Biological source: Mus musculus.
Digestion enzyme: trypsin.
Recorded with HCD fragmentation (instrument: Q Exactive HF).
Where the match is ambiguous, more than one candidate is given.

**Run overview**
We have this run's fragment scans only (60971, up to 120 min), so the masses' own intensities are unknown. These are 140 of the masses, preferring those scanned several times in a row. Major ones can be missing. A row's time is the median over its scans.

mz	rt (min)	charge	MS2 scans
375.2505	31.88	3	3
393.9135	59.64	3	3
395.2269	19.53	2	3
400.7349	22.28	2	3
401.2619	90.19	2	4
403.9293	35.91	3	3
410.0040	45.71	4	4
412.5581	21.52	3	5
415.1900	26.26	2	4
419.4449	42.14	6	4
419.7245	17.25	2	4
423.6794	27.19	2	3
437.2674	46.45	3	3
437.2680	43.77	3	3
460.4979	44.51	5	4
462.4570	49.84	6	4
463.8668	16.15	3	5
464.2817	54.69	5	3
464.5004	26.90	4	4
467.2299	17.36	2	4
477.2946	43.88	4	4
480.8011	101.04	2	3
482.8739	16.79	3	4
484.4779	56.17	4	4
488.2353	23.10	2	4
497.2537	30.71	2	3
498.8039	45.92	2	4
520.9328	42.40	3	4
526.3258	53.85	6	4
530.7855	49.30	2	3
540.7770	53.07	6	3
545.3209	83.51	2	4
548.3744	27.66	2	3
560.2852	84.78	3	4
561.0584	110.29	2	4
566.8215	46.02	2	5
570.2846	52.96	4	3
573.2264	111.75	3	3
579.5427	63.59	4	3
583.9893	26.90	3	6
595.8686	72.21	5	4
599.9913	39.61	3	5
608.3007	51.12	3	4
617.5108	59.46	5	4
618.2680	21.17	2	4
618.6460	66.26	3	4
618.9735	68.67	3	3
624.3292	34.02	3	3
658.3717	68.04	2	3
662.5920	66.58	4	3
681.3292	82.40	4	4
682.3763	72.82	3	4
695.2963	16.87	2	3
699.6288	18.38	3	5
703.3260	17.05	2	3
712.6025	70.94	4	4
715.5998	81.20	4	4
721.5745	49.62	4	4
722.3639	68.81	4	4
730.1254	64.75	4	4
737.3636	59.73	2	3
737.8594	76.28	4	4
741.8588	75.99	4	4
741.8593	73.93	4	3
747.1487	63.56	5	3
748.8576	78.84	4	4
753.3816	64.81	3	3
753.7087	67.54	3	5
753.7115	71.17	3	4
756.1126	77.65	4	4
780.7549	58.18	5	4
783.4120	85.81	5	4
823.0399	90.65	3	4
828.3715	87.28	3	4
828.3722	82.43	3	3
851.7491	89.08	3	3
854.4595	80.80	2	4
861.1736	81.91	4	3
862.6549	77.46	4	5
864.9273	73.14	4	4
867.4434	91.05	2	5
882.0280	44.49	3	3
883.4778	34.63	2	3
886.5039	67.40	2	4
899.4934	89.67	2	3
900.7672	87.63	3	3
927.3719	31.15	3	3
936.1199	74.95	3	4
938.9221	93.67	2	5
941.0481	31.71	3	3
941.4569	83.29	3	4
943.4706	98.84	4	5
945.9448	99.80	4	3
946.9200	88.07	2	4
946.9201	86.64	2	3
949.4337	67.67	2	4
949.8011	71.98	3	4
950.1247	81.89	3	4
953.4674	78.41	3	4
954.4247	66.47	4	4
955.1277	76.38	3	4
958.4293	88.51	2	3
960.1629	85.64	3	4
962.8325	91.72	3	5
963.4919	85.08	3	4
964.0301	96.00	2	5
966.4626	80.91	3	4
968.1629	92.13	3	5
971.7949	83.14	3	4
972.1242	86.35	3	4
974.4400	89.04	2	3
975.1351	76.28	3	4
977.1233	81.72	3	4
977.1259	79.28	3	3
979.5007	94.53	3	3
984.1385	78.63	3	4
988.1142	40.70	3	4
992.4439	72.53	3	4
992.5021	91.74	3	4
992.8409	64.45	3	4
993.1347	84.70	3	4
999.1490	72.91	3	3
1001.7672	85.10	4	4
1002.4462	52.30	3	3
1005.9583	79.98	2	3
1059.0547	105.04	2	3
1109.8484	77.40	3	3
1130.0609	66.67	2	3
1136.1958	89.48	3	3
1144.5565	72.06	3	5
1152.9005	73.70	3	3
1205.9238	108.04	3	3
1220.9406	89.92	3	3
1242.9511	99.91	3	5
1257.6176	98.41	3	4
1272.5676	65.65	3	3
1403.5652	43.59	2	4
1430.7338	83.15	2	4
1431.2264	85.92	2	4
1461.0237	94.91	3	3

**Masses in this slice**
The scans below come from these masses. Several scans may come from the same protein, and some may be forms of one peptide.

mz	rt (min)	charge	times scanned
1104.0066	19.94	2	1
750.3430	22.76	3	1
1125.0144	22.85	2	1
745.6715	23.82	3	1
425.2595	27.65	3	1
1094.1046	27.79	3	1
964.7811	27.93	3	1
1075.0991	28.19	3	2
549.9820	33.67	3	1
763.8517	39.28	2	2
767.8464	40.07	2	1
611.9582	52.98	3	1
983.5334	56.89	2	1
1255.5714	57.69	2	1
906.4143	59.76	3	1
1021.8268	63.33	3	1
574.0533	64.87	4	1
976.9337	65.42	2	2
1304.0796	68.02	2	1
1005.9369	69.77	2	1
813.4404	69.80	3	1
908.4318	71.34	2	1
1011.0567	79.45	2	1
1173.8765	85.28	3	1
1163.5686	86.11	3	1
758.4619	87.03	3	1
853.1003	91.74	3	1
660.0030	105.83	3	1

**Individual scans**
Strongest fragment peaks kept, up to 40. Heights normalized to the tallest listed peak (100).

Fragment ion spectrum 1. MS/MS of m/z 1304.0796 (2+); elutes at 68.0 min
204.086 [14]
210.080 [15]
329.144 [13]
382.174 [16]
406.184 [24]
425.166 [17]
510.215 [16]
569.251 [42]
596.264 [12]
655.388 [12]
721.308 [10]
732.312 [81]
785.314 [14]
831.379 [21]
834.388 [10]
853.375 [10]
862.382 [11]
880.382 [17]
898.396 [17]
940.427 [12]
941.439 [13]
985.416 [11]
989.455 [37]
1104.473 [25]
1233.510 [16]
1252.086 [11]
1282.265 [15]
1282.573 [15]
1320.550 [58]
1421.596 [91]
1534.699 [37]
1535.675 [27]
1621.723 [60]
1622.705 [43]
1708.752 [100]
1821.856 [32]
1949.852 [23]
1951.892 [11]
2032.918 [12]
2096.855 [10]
Leading candidate: SSTAYM[+15.9949]ELSSLTSEDSAVYYC[+57.0215]AR
Estimated confidence: 0.90
Fragment annotation:
329.144 → b4-H2O
406.184 → y3
510.215 → b5
569.251 → y4
732.312 → y5
831.379 → y6
989.455 → y8
1104.473 → y9
1233.510 → y10
1320.550 → y11
1421.596 → y12
1534.699 → y13
1621.723 → y14
1708.752 → y15
1821.856 → y16

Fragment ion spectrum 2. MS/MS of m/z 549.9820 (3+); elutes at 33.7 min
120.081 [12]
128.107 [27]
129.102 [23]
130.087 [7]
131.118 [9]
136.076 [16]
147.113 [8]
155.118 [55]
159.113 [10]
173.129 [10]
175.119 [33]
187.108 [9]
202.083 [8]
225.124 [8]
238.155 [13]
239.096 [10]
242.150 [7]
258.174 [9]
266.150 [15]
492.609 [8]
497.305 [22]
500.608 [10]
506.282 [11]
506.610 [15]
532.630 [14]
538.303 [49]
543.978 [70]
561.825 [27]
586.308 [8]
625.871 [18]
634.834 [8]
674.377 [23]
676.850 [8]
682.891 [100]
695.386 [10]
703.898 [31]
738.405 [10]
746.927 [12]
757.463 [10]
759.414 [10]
Leading candidate: [+42.0106]-LQNKEHVIEALRR
Estimated confidence: 0.85
Fragment annotation:
128.107 → a1
175.119 → y1
258.174 → y4^2+
266.150 → b2-H2O
497.305 → y8^2+
543.978 → precursor-H2O^3+
561.825 → y9^2+
625.871 → y10^2+
674.377 → y11-NH3^2+
682.891 → y11^2+
738.405 → y12-NH3^2+
746.927 → y12^2+
757.463 → y6

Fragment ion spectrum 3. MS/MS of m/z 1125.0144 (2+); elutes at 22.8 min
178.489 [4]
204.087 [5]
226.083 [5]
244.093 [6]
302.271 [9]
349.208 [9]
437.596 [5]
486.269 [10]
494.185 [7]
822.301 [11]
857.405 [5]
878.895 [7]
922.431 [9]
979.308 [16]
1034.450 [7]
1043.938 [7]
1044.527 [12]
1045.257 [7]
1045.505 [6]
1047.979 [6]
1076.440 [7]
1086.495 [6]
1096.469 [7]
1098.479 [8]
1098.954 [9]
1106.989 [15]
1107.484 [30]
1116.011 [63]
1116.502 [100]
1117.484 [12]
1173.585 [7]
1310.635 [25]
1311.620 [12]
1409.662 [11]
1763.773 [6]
Leading candidate: [+42.0106]-NSYSC[+57.0215]SVVHEGLHNHHTTK
Estimated confidence: 0.40
Fragment annotation:
226.083 → b2-H2O
244.093 → b2
349.208 → y3
486.269 → y4
494.185 → b4
822.301 → b7-H2O
857.405 → y7-NH3
1044.527 → y9
1076.440 → b9
1116.011 → precursor-H2O^2+
1116.502 → precursor-NH3^2+
1173.585 → y10
1310.635 → y11
1763.773 → b15

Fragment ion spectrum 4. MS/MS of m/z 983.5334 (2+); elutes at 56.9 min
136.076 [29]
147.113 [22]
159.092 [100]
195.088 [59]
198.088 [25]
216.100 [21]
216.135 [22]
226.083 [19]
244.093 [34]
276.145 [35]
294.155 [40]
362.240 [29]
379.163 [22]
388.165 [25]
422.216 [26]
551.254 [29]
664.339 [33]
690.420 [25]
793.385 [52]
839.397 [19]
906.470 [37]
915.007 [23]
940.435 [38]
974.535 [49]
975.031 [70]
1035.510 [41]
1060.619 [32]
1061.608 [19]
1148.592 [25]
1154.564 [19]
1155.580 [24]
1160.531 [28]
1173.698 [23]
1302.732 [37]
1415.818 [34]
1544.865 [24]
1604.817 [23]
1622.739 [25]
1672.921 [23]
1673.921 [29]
Leading candidate: HGVQELEIELQSQLSKK
Estimated confidence: 0.99
Fragment annotation:
147.113 → y1
195.088 → b2
198.088 → int(QS-H2O)
216.100 → int(QS)
216.135 → int(SK)
276.145 → b3-H2O
294.155 → b3
362.240 → y3
422.216 → b4
551.254 → b5
664.339 → b6
690.420 → y6
793.385 → b7
906.470 → b8
915.007 → y16^2+
974.535 → precursor-H2O^2+
975.031 → precursor-NH3^2+
1035.510 → b9
1060.619 → y9
1148.592 → b10
1173.698 → y10
1302.732 → y11
1415.818 → y12
1544.865 → y13
1604.817 → b14
1672.921 → y14
1673.921 → y14 13C

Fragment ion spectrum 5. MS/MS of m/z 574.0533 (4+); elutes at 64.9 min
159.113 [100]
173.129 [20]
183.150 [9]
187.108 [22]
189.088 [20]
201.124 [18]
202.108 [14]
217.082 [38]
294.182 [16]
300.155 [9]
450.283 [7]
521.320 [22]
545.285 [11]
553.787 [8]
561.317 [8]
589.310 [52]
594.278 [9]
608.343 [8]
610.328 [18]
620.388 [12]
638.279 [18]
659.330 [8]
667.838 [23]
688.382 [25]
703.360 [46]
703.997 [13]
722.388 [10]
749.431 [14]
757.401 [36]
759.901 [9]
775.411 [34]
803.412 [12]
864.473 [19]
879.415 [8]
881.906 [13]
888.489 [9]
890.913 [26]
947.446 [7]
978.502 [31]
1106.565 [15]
Leading candidate: GRVFEVSLADLQNDEVAFRK
Estimated confidence: 0.99
Fragment annotation:
159.113 → int(VS-CO)
173.129 → int(SL-CO)
187.108 → int(VS)
201.124 → int(SL)
300.155 → int(LAD)
450.283 → y3
521.320 → y4
553.787 → y9^2+
561.317 → a5
589.310 → b5
610.328 → y10^2+
620.388 → y5
659.330 → y11-NH3^2+
667.838 → y11^2+
688.382 → b6
703.360 → y12^2+
749.431 → y6
757.401 → b7-H2O
759.901 → y13^2+
775.411 → b7
803.412 → y14^2+
888.489 → b8
978.502 → y8
1106.565 → y9

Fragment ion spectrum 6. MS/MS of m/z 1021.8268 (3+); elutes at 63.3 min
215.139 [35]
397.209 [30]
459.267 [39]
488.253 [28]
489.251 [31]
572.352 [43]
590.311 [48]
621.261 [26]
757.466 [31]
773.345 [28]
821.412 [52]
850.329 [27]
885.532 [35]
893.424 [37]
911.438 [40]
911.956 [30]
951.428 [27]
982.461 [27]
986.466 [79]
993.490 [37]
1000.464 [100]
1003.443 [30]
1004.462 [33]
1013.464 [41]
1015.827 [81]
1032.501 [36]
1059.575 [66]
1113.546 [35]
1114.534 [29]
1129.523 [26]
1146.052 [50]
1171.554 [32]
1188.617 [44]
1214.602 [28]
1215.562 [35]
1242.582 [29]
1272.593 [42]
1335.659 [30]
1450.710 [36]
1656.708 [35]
Leading candidate: EIETYHNLLEGGQEDFESSGAGKIGLGGR
Estimated confidence: 0.90
Fragment annotation:
215.139 → a2
459.267 → y5
572.352 → y6
757.466 → y8
773.345 → b6
885.532 → y10
911.438 → y19^2+
982.461 → b8-H2O
1000.464 → b8
1015.827 → precursor-H2O^3+
1032.501 → y21^2+
1059.575 → y12
1113.546 → b9
1146.052 → y23^2+
1188.617 → y13
1214.602 → y24^2+
1242.582 → b10
1450.710 → y15

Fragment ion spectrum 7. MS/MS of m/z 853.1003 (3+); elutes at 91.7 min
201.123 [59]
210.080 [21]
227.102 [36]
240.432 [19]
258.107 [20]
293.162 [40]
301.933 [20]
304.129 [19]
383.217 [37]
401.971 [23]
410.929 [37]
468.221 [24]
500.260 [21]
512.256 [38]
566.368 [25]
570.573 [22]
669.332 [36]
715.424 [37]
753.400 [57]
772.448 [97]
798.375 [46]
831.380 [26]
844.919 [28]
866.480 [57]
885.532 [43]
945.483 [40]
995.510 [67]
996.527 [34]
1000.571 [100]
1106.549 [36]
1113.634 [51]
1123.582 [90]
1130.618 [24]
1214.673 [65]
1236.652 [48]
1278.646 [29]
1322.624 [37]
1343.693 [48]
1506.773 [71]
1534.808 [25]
Leading candidate: [+42.0106]-HLNYVEFTQFLQELQLEHAR
Estimated confidence: 0.55
Fragment annotation:
293.162 → b2
383.217 → y3
512.256 → y4
669.332 → b5
753.400 → y6
798.375 → b6
866.480 → y7
995.510 → y8
1106.549 → y9-NH3
1123.582 → y9
1236.652 → y10

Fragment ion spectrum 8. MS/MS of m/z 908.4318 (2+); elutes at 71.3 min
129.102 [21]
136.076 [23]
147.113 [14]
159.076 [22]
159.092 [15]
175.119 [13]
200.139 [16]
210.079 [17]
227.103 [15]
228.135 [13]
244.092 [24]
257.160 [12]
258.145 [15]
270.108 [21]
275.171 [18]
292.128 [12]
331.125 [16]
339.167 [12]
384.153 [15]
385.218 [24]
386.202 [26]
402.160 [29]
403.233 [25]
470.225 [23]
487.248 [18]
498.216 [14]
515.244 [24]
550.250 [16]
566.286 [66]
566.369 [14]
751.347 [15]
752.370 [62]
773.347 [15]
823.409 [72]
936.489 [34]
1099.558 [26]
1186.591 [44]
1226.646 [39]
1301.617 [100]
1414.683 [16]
Leading candidate: ASENIYSN[+0.9840]LAWYQQK
Estimated confidence: 0.95
Fragment annotation:
129.102 → y1-H2O
136.076 → immonium Y
147.113 → y1
159.076 → b2
159.092 → immonium W
200.139 → int(NI-CO)
228.135 → int(NI)
244.092 → int(EN)
257.160 → y2-H2O
258.145 → y2-NH3
270.108 → b3-H2O
275.171 → y2
292.128 → int(YQ)
331.125 → int(SEN)
384.153 → b4-H2O
385.218 → y3-H2O
386.202 → y3-NH3
402.160 → b4
403.233 → y3
487.248 → a5
498.216 → b5-NH3
515.244 → b5
566.286 → y4
752.370 → y5
823.409 → y6
936.489 → y7
1301.617 → y10
1414.683 → y11

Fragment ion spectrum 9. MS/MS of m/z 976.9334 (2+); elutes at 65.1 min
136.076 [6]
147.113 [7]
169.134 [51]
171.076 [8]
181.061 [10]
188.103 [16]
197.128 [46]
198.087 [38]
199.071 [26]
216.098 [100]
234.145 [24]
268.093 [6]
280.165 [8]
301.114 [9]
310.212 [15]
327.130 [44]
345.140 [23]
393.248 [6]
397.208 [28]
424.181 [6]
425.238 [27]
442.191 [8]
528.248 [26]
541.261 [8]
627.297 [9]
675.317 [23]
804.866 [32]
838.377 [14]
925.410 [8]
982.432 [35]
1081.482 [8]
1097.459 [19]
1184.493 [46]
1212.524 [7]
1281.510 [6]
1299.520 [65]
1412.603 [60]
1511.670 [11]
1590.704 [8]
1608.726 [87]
Leading candidate: NTEPVLDSDGSYFMYSK
Estimated confidence: 0.99
Fragment annotation:
136.076 → immonium Y
147.113 → y1
169.134 → int(PV-CO)
188.103 → a2
197.128 → int(PV)
198.087 → b2-H2O
199.071 → b2-NH3
216.098 → b2
234.145 → y2
310.212 → int(PVL)
327.130 → b3-H2O
345.140 → b3
397.208 → y3
424.181 → b4-H2O
425.238 → int(PVLD)
442.191 → b4
528.248 → y4
541.261 → b5
627.297 → int(PVLDSD)
675.317 → y5
804.866 → y14^2+
838.377 → y6
925.410 → y7
982.432 → y8
1097.459 → y9
1184.493 → y10
1281.510 → y11-H2O
1299.520 → y11
1412.603 → y12
1511.670 → y13
1590.704 → y14-H2O
1608.726 → y14

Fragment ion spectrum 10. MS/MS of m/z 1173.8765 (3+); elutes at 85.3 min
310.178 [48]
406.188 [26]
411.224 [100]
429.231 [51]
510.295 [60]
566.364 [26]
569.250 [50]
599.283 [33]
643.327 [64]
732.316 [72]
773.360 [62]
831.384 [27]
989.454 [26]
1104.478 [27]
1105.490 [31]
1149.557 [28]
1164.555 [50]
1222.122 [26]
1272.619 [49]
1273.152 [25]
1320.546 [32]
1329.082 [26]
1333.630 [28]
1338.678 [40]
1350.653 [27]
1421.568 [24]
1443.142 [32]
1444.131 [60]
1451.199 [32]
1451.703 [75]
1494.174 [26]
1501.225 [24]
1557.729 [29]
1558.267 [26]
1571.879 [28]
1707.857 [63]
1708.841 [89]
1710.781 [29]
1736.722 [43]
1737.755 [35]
Leading candidate: [+42.0106]-ATMTVDKSSSTAYMELARLTSEDSAVYYC[+57.0215]AR
Estimated confidence: 0.30
Other possibilities: ATMTVDK[+42.0106]SSSTAYMELARLTSEDSAVYYC[+57.0215]AR (confidence 0.05)
The doubt is over which residue is modified.
Fragment annotation for the leading candidate:
406.188 → y3
569.250 → y4
732.316 → y5
831.384 → y6
989.454 → y8
1104.478 → y9
1105.490 → y9 13C
1320.546 → y11
1557.729 → b28^2+

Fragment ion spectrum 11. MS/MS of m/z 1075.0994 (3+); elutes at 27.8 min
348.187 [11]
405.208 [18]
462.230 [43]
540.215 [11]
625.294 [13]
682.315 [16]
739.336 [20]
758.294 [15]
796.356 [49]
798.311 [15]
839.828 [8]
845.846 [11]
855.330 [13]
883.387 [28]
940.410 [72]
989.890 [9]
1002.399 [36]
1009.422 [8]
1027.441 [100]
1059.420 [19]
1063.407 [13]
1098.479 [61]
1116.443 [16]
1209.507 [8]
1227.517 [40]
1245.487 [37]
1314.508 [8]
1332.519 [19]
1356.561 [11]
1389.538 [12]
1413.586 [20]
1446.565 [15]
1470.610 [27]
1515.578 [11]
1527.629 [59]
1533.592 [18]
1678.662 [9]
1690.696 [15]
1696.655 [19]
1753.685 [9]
Leading candidate: GGSGGSHGGGSGFGGESGGSYGGGEEASGSGGGYGGGSGK
Estimated confidence: 0.99
Fragment annotation:
348.187 → y4
405.208 → y5
462.230 → y6
540.215 → b7
625.294 → y7
682.315 → y8
739.336 → y9
758.294 → b20-H2O^2+
796.356 → y10
798.311 → b11
839.828 → b21-H2O^2+
845.846 → y20^2+
855.330 → b12
883.387 → y11
940.410 → y12
1002.399 → b13
1009.422 → y13-H2O
1027.441 → y13
1059.420 → b14
1063.407 → b26^2+
1098.479 → y14
1116.443 → b15
1209.507 → y15-H2O
1227.517 → y15
1245.487 → b16
1314.508 → b17-H2O
1332.519 → b17
1356.561 → y16
1389.538 → b18
1413.586 → y17
1446.565 → b19
1470.610 → y18
1515.578 → b20-H2O
1527.629 → y19
1533.592 → b20
1690.696 → y20
1696.655 → b21
1753.685 → b22

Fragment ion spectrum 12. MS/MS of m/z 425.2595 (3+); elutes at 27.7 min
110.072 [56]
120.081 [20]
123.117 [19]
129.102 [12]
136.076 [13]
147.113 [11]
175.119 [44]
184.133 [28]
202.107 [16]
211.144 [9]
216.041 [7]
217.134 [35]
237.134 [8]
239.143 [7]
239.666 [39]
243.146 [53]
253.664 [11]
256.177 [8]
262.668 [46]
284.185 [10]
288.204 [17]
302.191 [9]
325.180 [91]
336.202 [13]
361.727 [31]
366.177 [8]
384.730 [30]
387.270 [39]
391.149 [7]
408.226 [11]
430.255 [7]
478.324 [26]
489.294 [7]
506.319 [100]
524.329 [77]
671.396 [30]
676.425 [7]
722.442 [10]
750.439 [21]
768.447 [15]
Leading candidate: VRLHPFHVIR
Estimated confidence: 0.99
Fragment annotation:
110.072 → immonium H
120.081 → b2-NH3^2+
175.119 → y1
237.134 → int(HV)
253.664 → b4^2+
256.177 → b2
262.668 → y4^2+
288.204 → y2
302.191 → b5^2+
336.202 → y5^2+
384.730 → y6^2+
387.270 → y3
478.324 → a4
489.294 → b4-NH3
506.319 → b4
524.329 → y4
671.396 → y5
722.442 → a6
750.439 → b6
768.447 → y6

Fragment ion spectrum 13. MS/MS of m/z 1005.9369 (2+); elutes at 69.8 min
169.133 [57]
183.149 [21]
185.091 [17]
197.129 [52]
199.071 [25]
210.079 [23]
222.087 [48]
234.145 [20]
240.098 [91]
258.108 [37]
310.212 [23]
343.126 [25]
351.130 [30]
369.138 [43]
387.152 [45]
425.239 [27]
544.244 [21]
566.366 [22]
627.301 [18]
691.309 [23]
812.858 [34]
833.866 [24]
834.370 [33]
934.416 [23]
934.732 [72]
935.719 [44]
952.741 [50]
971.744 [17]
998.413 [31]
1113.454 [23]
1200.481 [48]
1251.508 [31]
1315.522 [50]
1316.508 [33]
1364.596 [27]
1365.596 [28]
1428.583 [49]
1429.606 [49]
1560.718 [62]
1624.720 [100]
Leading candidate: [+42.0106]-NTEPVLDSDGSYFM[+15.9949]YSK
Estimated confidence: 0.85
Fragment annotation:
169.133 → int(PV-CO)
197.129 → int(PV)
234.145 → y2
240.098 → b2-H2O
258.108 → b2
310.212 → int(PVL)
369.138 → b3-H2O
387.152 → b3
425.239 → int(PVLD)
544.244 → y4
627.301 → int(PVLDSD)
691.309 → y5
812.858 → y14^2+
998.413 → y8
1113.454 → y9
1200.481 → y10
1251.508 → y11-CH4SO
1315.522 → y11
1364.596 → y12-CH4SO
1365.596 → y12-CH4SO 13C
1428.583 → y12
1560.718 → y14-CH4SO
1624.720 → y14

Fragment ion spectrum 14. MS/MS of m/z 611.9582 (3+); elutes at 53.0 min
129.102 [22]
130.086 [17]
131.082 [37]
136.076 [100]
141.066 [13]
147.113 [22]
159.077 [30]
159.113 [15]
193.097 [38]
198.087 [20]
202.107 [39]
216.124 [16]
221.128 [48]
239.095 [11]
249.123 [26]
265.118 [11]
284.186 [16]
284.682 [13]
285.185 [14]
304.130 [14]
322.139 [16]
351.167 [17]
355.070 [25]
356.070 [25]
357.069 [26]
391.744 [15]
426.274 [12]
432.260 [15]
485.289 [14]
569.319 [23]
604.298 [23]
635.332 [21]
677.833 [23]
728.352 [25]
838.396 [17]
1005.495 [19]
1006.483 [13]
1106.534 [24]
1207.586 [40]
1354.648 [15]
Leading candidate: ASGYTFTNYLM[+15.9949]HWVK
Estimated confidence: 0.99
Fragment annotation:
129.102 → y1-H2O
130.086 → y1-NH3
131.082 → a2
136.076 → immonium Y
141.066 → b2-H2O
147.113 → y1
159.077 → b2
198.087 → b3-H2O
221.128 → int(TF-CO)
249.123 → int(TF)
265.118 → int(YT)
304.130 → int(GYT-H2O)
322.139 → int(GYT)
432.260 → y3
569.319 → y4
604.298 → y9^2+
677.833 → y10^2+
728.352 → y11^2+
838.396 → y13^2+
1106.534 → y8
1207.586 → y9
1354.648 → y10

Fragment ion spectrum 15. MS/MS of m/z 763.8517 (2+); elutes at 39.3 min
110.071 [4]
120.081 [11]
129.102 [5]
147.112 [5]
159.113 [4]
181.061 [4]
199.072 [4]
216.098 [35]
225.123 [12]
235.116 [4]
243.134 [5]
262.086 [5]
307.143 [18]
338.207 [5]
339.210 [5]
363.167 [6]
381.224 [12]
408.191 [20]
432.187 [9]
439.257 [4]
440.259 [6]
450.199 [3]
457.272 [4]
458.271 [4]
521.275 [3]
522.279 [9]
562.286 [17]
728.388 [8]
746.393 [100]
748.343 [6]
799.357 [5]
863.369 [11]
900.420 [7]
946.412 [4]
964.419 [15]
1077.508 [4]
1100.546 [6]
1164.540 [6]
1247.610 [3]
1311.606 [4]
Leading candidate: SQFSLTN[+0.9840]GM[+15.9949]YPHK
Estimated confidence: 0.98
Fragment annotation:
110.071 → immonium H
120.081 → immonium F
129.102 → y1-H2O
147.112 → y1
199.072 → b2-NH3
216.098 → b2
363.167 → b3
381.224 → y3
432.187 → y7^2+
450.199 → b4
748.343 → y6
863.369 → y7
900.420 → y8-CH4SO
946.412 → y8-H2O
964.419 → y8
1077.508 → y9
1164.540 → y10
1247.610 → y11-CH4SO
1311.606 → y11

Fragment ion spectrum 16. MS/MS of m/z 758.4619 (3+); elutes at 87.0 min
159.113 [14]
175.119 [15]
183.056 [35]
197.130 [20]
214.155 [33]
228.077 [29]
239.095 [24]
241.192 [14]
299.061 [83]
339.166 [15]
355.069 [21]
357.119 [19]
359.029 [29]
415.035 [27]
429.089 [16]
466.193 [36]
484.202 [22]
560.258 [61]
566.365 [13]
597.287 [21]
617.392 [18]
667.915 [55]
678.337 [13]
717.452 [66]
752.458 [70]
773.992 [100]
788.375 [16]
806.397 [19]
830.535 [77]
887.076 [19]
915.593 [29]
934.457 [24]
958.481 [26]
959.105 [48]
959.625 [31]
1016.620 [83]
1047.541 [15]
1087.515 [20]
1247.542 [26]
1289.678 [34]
Leading candidate: QLDSGLLLVTGPLVINRVPLR
Estimated confidence: 0.99
Fragment annotation:
175.119 → y1
197.130 → int(VP)
214.155 → a2
339.166 → b3-H2O
484.202 → b5-NH3
597.287 → b6-NH3
617.392 → y11^2+
667.915 → y12^2+
717.452 → y13^2+
752.458 → precursor-H2O^3+
773.992 → y14^2+
830.535 → y15^2+
887.076 → y16^2+
915.593 → y17^2+
959.105 → y18^2+
1016.620 → y19^2+

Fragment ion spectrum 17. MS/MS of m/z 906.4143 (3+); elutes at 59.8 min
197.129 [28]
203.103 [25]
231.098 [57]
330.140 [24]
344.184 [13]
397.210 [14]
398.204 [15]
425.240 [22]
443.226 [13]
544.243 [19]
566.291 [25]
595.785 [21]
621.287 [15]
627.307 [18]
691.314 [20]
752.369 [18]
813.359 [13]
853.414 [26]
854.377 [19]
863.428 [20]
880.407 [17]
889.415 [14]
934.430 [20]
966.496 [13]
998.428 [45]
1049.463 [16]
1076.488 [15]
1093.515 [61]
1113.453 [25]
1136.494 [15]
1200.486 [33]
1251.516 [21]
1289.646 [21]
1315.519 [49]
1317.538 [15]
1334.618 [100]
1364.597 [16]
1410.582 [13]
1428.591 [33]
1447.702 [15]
Relative to scan 13, this peptide measures about 706.36 Da heavier. Shared peaks include that scan's y4, y5, y8, y9, y10, y11 and y12. Shifted by that mass: scan 13's b3 to 1093.515 (b9 here).
Leading candidate: TELNYKNTEPVLDSDGSYFM[+15.9949]YSK
Estimated confidence: 0.99
Fragment annotation:
197.129 → int(PV)
203.103 → a2
231.098 → b2
344.184 → b3
397.210 → y3
425.240 → int(PVLD)
544.243 → y4
595.785 → b10^2+
621.287 → b5
691.314 → y5
854.377 → y6
863.428 → b7
880.407 → b16-NH3^2+
934.430 → y8-CH4SO
998.428 → y8
1049.463 → y9-CH4SO
1076.488 → b9-NH3
1093.515 → b9
1113.453 → y9
1136.494 → y10-CH4SO
1200.486 → y10
1251.516 → y11-CH4SO
1289.646 → b11
1315.519 → y11
1364.597 → y12-CH4SO
1410.582 → y12-H2O
1428.591 → y12

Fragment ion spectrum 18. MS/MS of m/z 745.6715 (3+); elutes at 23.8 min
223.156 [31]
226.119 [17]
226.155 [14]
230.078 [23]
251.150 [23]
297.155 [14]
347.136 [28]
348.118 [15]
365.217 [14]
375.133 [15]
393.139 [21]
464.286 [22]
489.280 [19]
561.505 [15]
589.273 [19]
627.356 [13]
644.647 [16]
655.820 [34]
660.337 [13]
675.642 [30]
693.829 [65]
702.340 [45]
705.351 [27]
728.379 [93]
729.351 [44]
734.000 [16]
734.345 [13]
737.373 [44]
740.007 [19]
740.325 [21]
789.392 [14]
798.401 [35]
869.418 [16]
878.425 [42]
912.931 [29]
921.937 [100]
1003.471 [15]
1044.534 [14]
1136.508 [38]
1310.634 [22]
Leading candidate: [+27.9949]-NSYSC[+57.0215]SVVHEGLHNHHTTK
Estimated confidence: 0.20
Other possibilities: NS[+27.9949]YSC[+57.0215]SVVHEGLHNHHTTK (confidence 0.15)
The doubt is over which residue is modified.
Fragment annotation for the leading candidate:
223.156 → int(LH-CO)
230.078 → b2
251.150 → int(LH)
347.136 → int(C[+57.0215]SV)
375.133 → b3-H2O
393.139 → b3
655.820 → y11^2+
705.351 → y12^2+
737.373 → y6
740.007 → precursor-NH3^3+
789.392 → y14-H2O^2+
798.401 → y14^2+
869.418 → y15-H2O^2+
878.425 → y15^2+
912.931 → y16-H2O^2+
921.937 → y16^2+
1003.471 → y17^2+
1044.534 → y9
1310.634 → y11

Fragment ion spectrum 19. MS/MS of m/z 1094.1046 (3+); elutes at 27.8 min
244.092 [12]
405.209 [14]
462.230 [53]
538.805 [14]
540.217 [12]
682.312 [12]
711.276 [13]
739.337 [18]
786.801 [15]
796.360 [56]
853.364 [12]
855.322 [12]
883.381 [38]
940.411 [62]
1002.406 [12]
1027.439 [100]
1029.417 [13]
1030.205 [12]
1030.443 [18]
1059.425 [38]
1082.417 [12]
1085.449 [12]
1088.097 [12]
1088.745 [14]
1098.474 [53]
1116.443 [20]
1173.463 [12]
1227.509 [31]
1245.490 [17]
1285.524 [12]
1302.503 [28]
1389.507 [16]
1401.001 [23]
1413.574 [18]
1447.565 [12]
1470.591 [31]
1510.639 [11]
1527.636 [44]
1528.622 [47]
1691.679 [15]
Leading candidate: GGSGGSHGGGSGFGGE[+57.0215]SGGSYGGGEEASGSGGGYGGGSGK
Estimated confidence: 0.45
Other possibilities: GGSGGSH[+57.0215]GGGSGFGGESGGSYGGGEEASGSGGGYGGGSGK (confidence 0.10)
The doubt is over which residue is modified.
Fragment annotation for the leading candidate:
244.092 → int(GE[+57.0215])
405.209 → y5
462.230 → y6
540.217 → b7
682.312 → y8
711.276 → b10
739.337 → y9
786.801 → b20-H2O^2+
796.360 → y10
855.322 → b12
883.381 → y11
940.411 → y12
1002.406 → b13
1027.439 → y13
1059.425 → b14
1088.097 → precursor-H2O^3+
1098.474 → y14
1116.443 → b15
1227.509 → y15
1285.524 → y30^2+
1302.503 → b16
1413.574 → y17
1470.591 → y18
1527.636 → y19

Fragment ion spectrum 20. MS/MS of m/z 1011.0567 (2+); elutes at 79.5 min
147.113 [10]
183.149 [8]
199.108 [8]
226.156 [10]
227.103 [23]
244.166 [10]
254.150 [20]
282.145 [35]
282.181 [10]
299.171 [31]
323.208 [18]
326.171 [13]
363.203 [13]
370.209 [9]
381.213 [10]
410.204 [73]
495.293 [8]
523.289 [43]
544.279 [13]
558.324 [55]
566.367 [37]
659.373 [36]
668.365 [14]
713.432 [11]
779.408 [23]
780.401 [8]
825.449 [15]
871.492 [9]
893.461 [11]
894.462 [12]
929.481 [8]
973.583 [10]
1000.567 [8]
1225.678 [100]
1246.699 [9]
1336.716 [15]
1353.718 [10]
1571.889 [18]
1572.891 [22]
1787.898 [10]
Leading candidate: [+26.0157]-QVQLQQSGAELVRPGASVK
Estimated confidence: 0.35
Fragment annotation:
147.113 → y1
226.156 → a2
254.150 → b2
495.293 → b4
558.324 → y6
929.481 → b18-NH3^2+

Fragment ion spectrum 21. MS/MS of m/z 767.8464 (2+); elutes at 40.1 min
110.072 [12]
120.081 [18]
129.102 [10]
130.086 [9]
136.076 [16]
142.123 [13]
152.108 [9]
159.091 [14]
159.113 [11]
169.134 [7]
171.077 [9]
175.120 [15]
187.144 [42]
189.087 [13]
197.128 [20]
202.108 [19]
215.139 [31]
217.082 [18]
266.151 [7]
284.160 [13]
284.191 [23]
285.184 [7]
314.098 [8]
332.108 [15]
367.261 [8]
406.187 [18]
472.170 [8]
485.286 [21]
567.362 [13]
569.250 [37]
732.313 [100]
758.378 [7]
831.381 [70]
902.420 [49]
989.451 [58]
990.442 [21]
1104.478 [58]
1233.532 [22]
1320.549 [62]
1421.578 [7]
Relative to scan 1, the neutral mass is about 1072.47 Da lighter. The peaks in common include scan 1's y3, y4, y5, y6, y8, y9, y10 and y11.
Leading candidate: LTSEDSAVYYC[+57.0215]AR
Estimated confidence: 0.99
Fragment annotation:
136.076 → immonium Y
171.077 → int(TS-H2O)
175.120 → y1
187.144 → a2
189.087 → int(TS)
197.128 → b2-H2O
215.139 → b2
217.082 → int(SE)
284.160 → b3-H2O
314.098 → int(SED-H2O)
332.108 → int(SED)
406.187 → y3
569.250 → y4
732.313 → y5
831.381 → y6
902.420 → y7
989.451 → y8
1104.478 → y9
1233.532 → y10
1320.549 → y11

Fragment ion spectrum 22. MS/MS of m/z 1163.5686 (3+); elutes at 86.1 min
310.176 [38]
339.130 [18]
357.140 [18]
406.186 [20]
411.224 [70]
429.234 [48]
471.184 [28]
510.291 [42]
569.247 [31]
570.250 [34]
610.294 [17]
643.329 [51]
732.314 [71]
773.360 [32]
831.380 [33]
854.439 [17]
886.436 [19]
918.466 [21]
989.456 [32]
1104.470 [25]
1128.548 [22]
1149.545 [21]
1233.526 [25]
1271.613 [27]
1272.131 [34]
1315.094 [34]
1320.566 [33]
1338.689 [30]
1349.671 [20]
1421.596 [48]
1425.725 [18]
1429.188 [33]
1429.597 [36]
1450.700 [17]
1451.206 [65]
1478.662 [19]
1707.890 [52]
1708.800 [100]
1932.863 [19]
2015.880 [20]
Leading candidate: AILTVDKSSSTAYMELRSLTSEDSAVYYC[+57.0215]AR via the M+1 peak
Estimated confidence: 0.90
Fragment annotation:
406.186 → y3
429.234 → int(LTVD)
569.247 → y4
570.250 → y4 13C
732.314 → y5
831.380 → y6
989.456 → y8
1104.470 → y9
1233.526 → y10
1320.566 → y11
1421.596 → y12
1429.188 → y25-H2O^2+
1450.700 → b14-H2O
1451.206 → b27-H2O^2+
1708.800 → y30^2+

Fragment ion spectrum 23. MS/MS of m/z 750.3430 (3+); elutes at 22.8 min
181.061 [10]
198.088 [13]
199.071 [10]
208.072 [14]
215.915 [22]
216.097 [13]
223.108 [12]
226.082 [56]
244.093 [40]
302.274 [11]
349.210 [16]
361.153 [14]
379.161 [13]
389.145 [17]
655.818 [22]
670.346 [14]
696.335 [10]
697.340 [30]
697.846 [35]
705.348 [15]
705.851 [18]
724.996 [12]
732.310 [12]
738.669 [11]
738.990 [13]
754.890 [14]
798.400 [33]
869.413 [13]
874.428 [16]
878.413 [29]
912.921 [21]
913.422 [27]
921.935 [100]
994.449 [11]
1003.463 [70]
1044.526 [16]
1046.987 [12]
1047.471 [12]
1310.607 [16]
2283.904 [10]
Leading candidate: [+42.0106]-NSYSC[+57.0215]SVVHEGLHNHHTTK
Estimated confidence: 0.90
Fragment annotation:
216.097 → a2
226.082 → b2-H2O
244.093 → b2
349.210 → y3
379.161 → a3
389.145 → b3-H2O
655.818 → y11^2+
705.348 → y12^2+
705.851 → y12^2+ 13C
754.890 → y13^2+
798.400 → y14^2+
869.413 → y15-H2O^2+
874.428 → y7
878.413 → y15^2+
912.921 → y16-H2O^2+
913.422 → y16-NH3^2+
921.935 → y16^2+
994.449 → y17-H2O^2+
1003.463 → y17^2+
1044.526 → y9
1046.987 → y18^2+

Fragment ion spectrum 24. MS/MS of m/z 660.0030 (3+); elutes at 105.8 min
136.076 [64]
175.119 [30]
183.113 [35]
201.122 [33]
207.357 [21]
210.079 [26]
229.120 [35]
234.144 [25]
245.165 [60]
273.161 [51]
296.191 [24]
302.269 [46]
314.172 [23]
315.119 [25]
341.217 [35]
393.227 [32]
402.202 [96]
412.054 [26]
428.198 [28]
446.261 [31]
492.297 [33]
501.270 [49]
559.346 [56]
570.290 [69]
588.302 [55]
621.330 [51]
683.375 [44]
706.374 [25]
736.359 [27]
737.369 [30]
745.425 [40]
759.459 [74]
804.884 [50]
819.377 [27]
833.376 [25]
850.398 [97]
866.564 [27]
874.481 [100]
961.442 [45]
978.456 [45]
Leading candidate: [+26.0157]-VFEVSLADLQNDEVAFR
Estimated confidence: 0.90
Fragment annotation:
175.119 → y1
183.113 → int(SL-H2O)
201.122 → int(SL)
229.120 → int(EV)
245.165 → a2
273.161 → b2
393.227 → y3
402.202 → b3
492.297 → y4
501.270 → b4
570.290 → b5-H2O
588.302 → b5
621.330 → y5
683.375 → b6-H2O
736.359 → y6
833.376 → y7-NH3
850.398 → y7
961.442 → y8-NH3
978.456 → y8

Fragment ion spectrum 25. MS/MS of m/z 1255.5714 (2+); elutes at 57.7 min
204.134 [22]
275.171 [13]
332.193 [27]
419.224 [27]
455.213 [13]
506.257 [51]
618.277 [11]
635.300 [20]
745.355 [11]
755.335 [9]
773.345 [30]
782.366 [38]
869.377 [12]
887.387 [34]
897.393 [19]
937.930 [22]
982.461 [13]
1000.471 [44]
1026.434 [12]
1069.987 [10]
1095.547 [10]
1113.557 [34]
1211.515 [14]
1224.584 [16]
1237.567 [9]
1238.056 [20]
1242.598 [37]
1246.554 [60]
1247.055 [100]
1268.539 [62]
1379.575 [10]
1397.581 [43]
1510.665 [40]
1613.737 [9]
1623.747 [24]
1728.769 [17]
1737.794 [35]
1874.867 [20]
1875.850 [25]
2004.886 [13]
Against scan 6, this peptide measures about 553.33 Da lighter. Shared peaks include scan 6's b6, b8, b9 and b10. Moved by the same mass: that scan's y8 to 204.134 (y2 here), y10 to 332.193 (y4 here), y12 to 506.257 (y6 here), y13 to 635.300 (y7 here), y15 to 897.393 (y9 here).
Leading candidate: EIETYHNLLEGGQEDFESSGAGK
Estimated confidence: 0.99
Fragment annotation:
204.134 → y2
275.171 → y3
332.193 → y4
419.224 → y5
455.213 → b4-H2O
506.257 → y6
618.277 → b5-H2O
635.300 → y7
745.355 → a6
755.335 → b6-H2O
773.345 → b6
782.366 → y8
869.377 → b7-H2O
887.387 → b7
897.393 → y9
937.930 → y18^2+
982.461 → b8-H2O
1000.471 → b8
1026.434 → y10
1069.987 → y20^2+
1095.547 → b9-H2O
1113.557 → b9
1211.515 → y12
1224.584 → b10-H2O
1242.598 → b10
1246.554 → precursor-H2O^2+
1247.055 → precursor-NH3^2+
1268.539 → y13
1379.575 → y14-H2O
1397.581 → y14
1510.665 → y15
1613.737 → b14
1623.747 → y16
1728.769 → b15
1737.794 → y17
1875.850 → b16
2004.886 → b17

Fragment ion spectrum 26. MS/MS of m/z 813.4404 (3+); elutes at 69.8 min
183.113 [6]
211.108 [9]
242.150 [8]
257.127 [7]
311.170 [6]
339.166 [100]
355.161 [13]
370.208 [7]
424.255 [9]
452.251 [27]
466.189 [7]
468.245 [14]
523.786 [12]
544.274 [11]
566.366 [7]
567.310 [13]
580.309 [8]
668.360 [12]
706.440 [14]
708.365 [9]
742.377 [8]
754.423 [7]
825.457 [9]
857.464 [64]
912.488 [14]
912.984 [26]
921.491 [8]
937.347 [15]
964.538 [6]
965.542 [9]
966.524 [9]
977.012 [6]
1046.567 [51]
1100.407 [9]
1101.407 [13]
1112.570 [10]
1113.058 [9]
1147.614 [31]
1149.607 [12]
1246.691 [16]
Leading candidate: [-17.0265]-QVQLQQSGAELVKPGASVKLSC[+57.0215]K
Estimated confidence: 0.65
Other possibilities: [-17.0265]-QVQLQQSGAELVKPGASVKISC[+57.0215]K (confidence 0.20)
The I/L forms fit the peaks equally well.
Fragment annotation for the leading candidate:
183.113 → a2
211.108 → b2
242.150 → int(QL)
257.127 → int(QQ)
311.170 → a3
339.166 → b3
370.208 → int(QLQ)
424.255 → a4
452.251 → b4
523.786 → y10^2+
580.309 → b5
708.365 → b6
857.464 → y17-NH3^2+
921.491 → y18-NH3^2+
966.524 → b19^2+
1046.567 → y10

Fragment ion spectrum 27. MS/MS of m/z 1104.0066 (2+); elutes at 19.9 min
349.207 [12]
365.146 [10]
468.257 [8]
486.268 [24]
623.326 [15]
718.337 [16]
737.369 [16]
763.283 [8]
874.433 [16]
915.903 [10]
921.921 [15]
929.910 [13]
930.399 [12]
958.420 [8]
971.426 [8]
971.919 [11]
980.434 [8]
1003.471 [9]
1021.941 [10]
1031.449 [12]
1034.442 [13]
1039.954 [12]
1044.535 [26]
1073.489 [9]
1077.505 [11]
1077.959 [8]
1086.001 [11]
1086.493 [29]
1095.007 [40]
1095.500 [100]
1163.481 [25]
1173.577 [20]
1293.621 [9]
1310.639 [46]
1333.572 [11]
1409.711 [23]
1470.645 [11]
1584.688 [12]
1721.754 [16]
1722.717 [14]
Against scan 23, the neutral mass is about 42.01 Da lighter. Shared peaks include scan 23's y3, y7, y9 and y17^2+.
Leading candidate: NSYSC[+57.0215]SVVHEGLHNHHTTK
Estimated confidence: 0.99
Fragment annotation:
349.207 → y3
365.146 → b3
468.257 → y4-H2O
486.268 → y4
623.326 → y5
737.369 → y6
874.433 → y7
929.910 → b16^2+
971.426 → b17-H2O^2+
971.919 → b17-NH3^2+
980.434 → b17^2+
1003.471 → y17^2+
1021.941 → b18-H2O^2+
1034.442 → b9
1044.535 → y9
1095.007 → precursor-H2O^2+
1095.500 → precursor-NH3^2+
1163.481 → b10
1173.577 → y10
1293.621 → y11-NH3
1310.639 → y11
1333.572 → b12
1409.711 → y12
1470.645 → b13
1584.688 → b14
1721.754 → b15

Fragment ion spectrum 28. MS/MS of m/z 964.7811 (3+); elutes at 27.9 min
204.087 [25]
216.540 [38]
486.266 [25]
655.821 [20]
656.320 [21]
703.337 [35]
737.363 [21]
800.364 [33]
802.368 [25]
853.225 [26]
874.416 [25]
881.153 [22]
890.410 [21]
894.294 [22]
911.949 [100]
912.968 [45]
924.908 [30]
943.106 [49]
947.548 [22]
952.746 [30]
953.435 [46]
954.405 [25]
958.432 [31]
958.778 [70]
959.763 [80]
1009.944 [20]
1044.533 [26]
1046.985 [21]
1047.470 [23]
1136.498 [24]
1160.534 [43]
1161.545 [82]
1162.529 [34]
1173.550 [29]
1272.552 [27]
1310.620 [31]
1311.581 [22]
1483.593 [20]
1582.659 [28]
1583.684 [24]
Compared with scan 27, the neutral mass is about 685.32 Da heavier. Recurring here: scan 27's y4, y6, y7, y9 and y11. Shifted by that mass, divided by the ion's charge: that scan's b16^2+ to 1272.552 (b21^2+ here).
Leading candidate: NWVERN[+0.9840]SYSC[+57.0215]SVVHEGLHNHHTTK
Estimated confidence: 0.75
Other possibilities: N[+0.9840]WVERNSYSC[+57.0215]SVVHEGLHNHHTTK (confidence 0.10)
The doubt is over which residue is modified.
Fragment annotation for the leading candidate:
486.266 → y4
655.821 → y11^2+
656.320 → y11^2+ 13C
737.363 → y6
800.364 → b6
874.416 → y7
924.908 → b15^2+
958.778 → precursor-H2O^3+
1009.944 → b17^2+
1044.533 → y9
1046.985 → y18^2+
1173.550 → y20-H2O^2+
1272.552 → b21^2+
1310.620 → y11
1483.593 → b12
1582.659 → b13

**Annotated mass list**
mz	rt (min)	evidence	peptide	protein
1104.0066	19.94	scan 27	NSYSC[+57.0215]SVVHEGLHNHHTTK	Igh (or a close relative)
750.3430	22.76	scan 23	[+42.0106]-NSYSC[+57.0215]SVVHEGLHNHHTTK	Igh (or a close relative)
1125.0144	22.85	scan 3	[+42.0106]-NSYSC[+57.0215]SVVHEGLHNHHTTK (only a guess)	Igh (or a close relative), if the peptide is right
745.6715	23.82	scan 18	[+27.9949]-NSYSC[+57.0215]SVVHEGLHNHHTTK (only a guess)	Igh (or a close relative), if the peptide is right
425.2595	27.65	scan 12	VRLHPFHVIR	Rpl10 (or a close relative)
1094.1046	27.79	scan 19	GGSGGSHGGGSGFGGE[+57.0215]SGGSYGGGEEASGSGGGYGGGSGK (only a guess)	KRT9 of Homo sapiens (or a close relative), a contaminant, if the peptide is right
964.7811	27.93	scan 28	NWVERN[+0.9840]SYSC[+57.0215]SVVHEGLHNHHTTK (site uncertain)	Igh (or a close relative)
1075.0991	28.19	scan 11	GGSGGSHGGGSGFGGESGGSYGGGEEASGSGGGYGGGSGK	KRT9 of Homo sapiens (or a close relative), a contaminant
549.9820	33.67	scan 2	[+42.0106]-LQNKEHVIEALRR	Rpl10 (or a close relative)
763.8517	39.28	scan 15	SQFSLTN[+0.9840]GM[+15.9949]YPHK	Rpl6
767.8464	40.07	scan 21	LTSEDSAVYYC[+57.0215]AR	Igh (or a close relative)
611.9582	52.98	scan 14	ASGYTFTNYLM[+15.9949]HWVK	a variant or close relative of Igh
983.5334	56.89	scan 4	HGVQELEIELQSQLSKK	KRT9 of Homo sapiens (or a close relative), a contaminant
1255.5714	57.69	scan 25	EIETYHNLLEGGQEDFESSGAGK	KRT9 of Homo sapiens (or a close relative), a contaminant
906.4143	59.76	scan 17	TELNYKNTEPVLDSDGSYFM[+15.9949]YSK	Igh (or a close relative)
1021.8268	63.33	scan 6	EIETYHNLLEGGQEDFESSGAGKIGLGGR	KRT9 of Homo sapiens (or a close relative), a contaminant
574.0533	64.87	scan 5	GRVFEVSLADLQNDEVAFRK	Rps3a
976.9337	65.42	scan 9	NTEPVLDSDGSYFMYSK	Igh (or a close relative)
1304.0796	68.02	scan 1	SSTAYM[+15.9949]ELSSLTSEDSAVYYC[+57.0215]AR	Igh
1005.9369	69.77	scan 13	[+42.0106]-NTEPVLDSDGSYFM[+15.9949]YSK	Igh (or a close relative)
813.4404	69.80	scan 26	[-17.0265]-QVQLQQSGAELVKPGASVKLSC[+57.0215]K (I or L uncertain)	Ighv1-62-2
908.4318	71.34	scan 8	ASENIYSN[+0.9840]LAWYQQK	Igk
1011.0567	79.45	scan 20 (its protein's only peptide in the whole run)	[+26.0157]-QVQLQQSGAELVRPGASVK (only a guess)	Ighv1-62-1, if the peptide is right (rests on one peptide)
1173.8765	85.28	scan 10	[+42.0106]-ATMTVDKSSSTAYMELARLTSEDSAVYYC[+57.0215]AR (only a guess)	a variant or close relative of Igh, if the peptide is right
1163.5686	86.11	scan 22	AILTVDKSSSTAYMELRSLTSEDSAVYYC[+57.0215]AR via the M+1 peak	a variant or close relative of Igh
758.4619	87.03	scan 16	QLDSGLLLVTGPLVINRVPLR	Rpl6
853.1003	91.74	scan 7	[+42.0106]-HLNYVEFTQFLQELQLEHAR (uncertain)	Slc25a12, if the peptide is right
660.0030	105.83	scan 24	[+26.0157]-VFEVSLADLQNDEVAFR	Rps3a

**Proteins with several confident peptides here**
- Scans 1, 9, 13, 14, 17, 21, 22, 23, 27 and 28: 8 peptides of Igh protein (Igh, Q6PJB2) or of its close relatives. Scans 3, 10 and 18 may belong here too.
- Scans 2 and 12: 2 peptides of Large ribosomal subunit protein uL16 (Rpl10, Q6ZWV3). These scans cover residues 89-98 and 142-154 of its 214 residues. Each could also come from a close relative.
- Scans 4, 6, 11 and 25: 4 peptides of Keratin, type I cytoskeletal 9 (KRT9, P35527, Homo sapiens), a common contaminant. These scans cover residues 375-391, 450-478 and 580-619 of its 623 residues. Scan 19 may belong here too.
- Scans 5 and 24: 2 peptides of Small ribosomal subunit protein eS1 (Rps3a, P97351). These scans cover residues 64-83 of its 264 residues.
- Scans 15 and 16: 2 peptides of Large ribosomal subunit protein eL6 (Rpl6, P47911). These scans cover residues 175-195 and 281-293 of its 296 residues.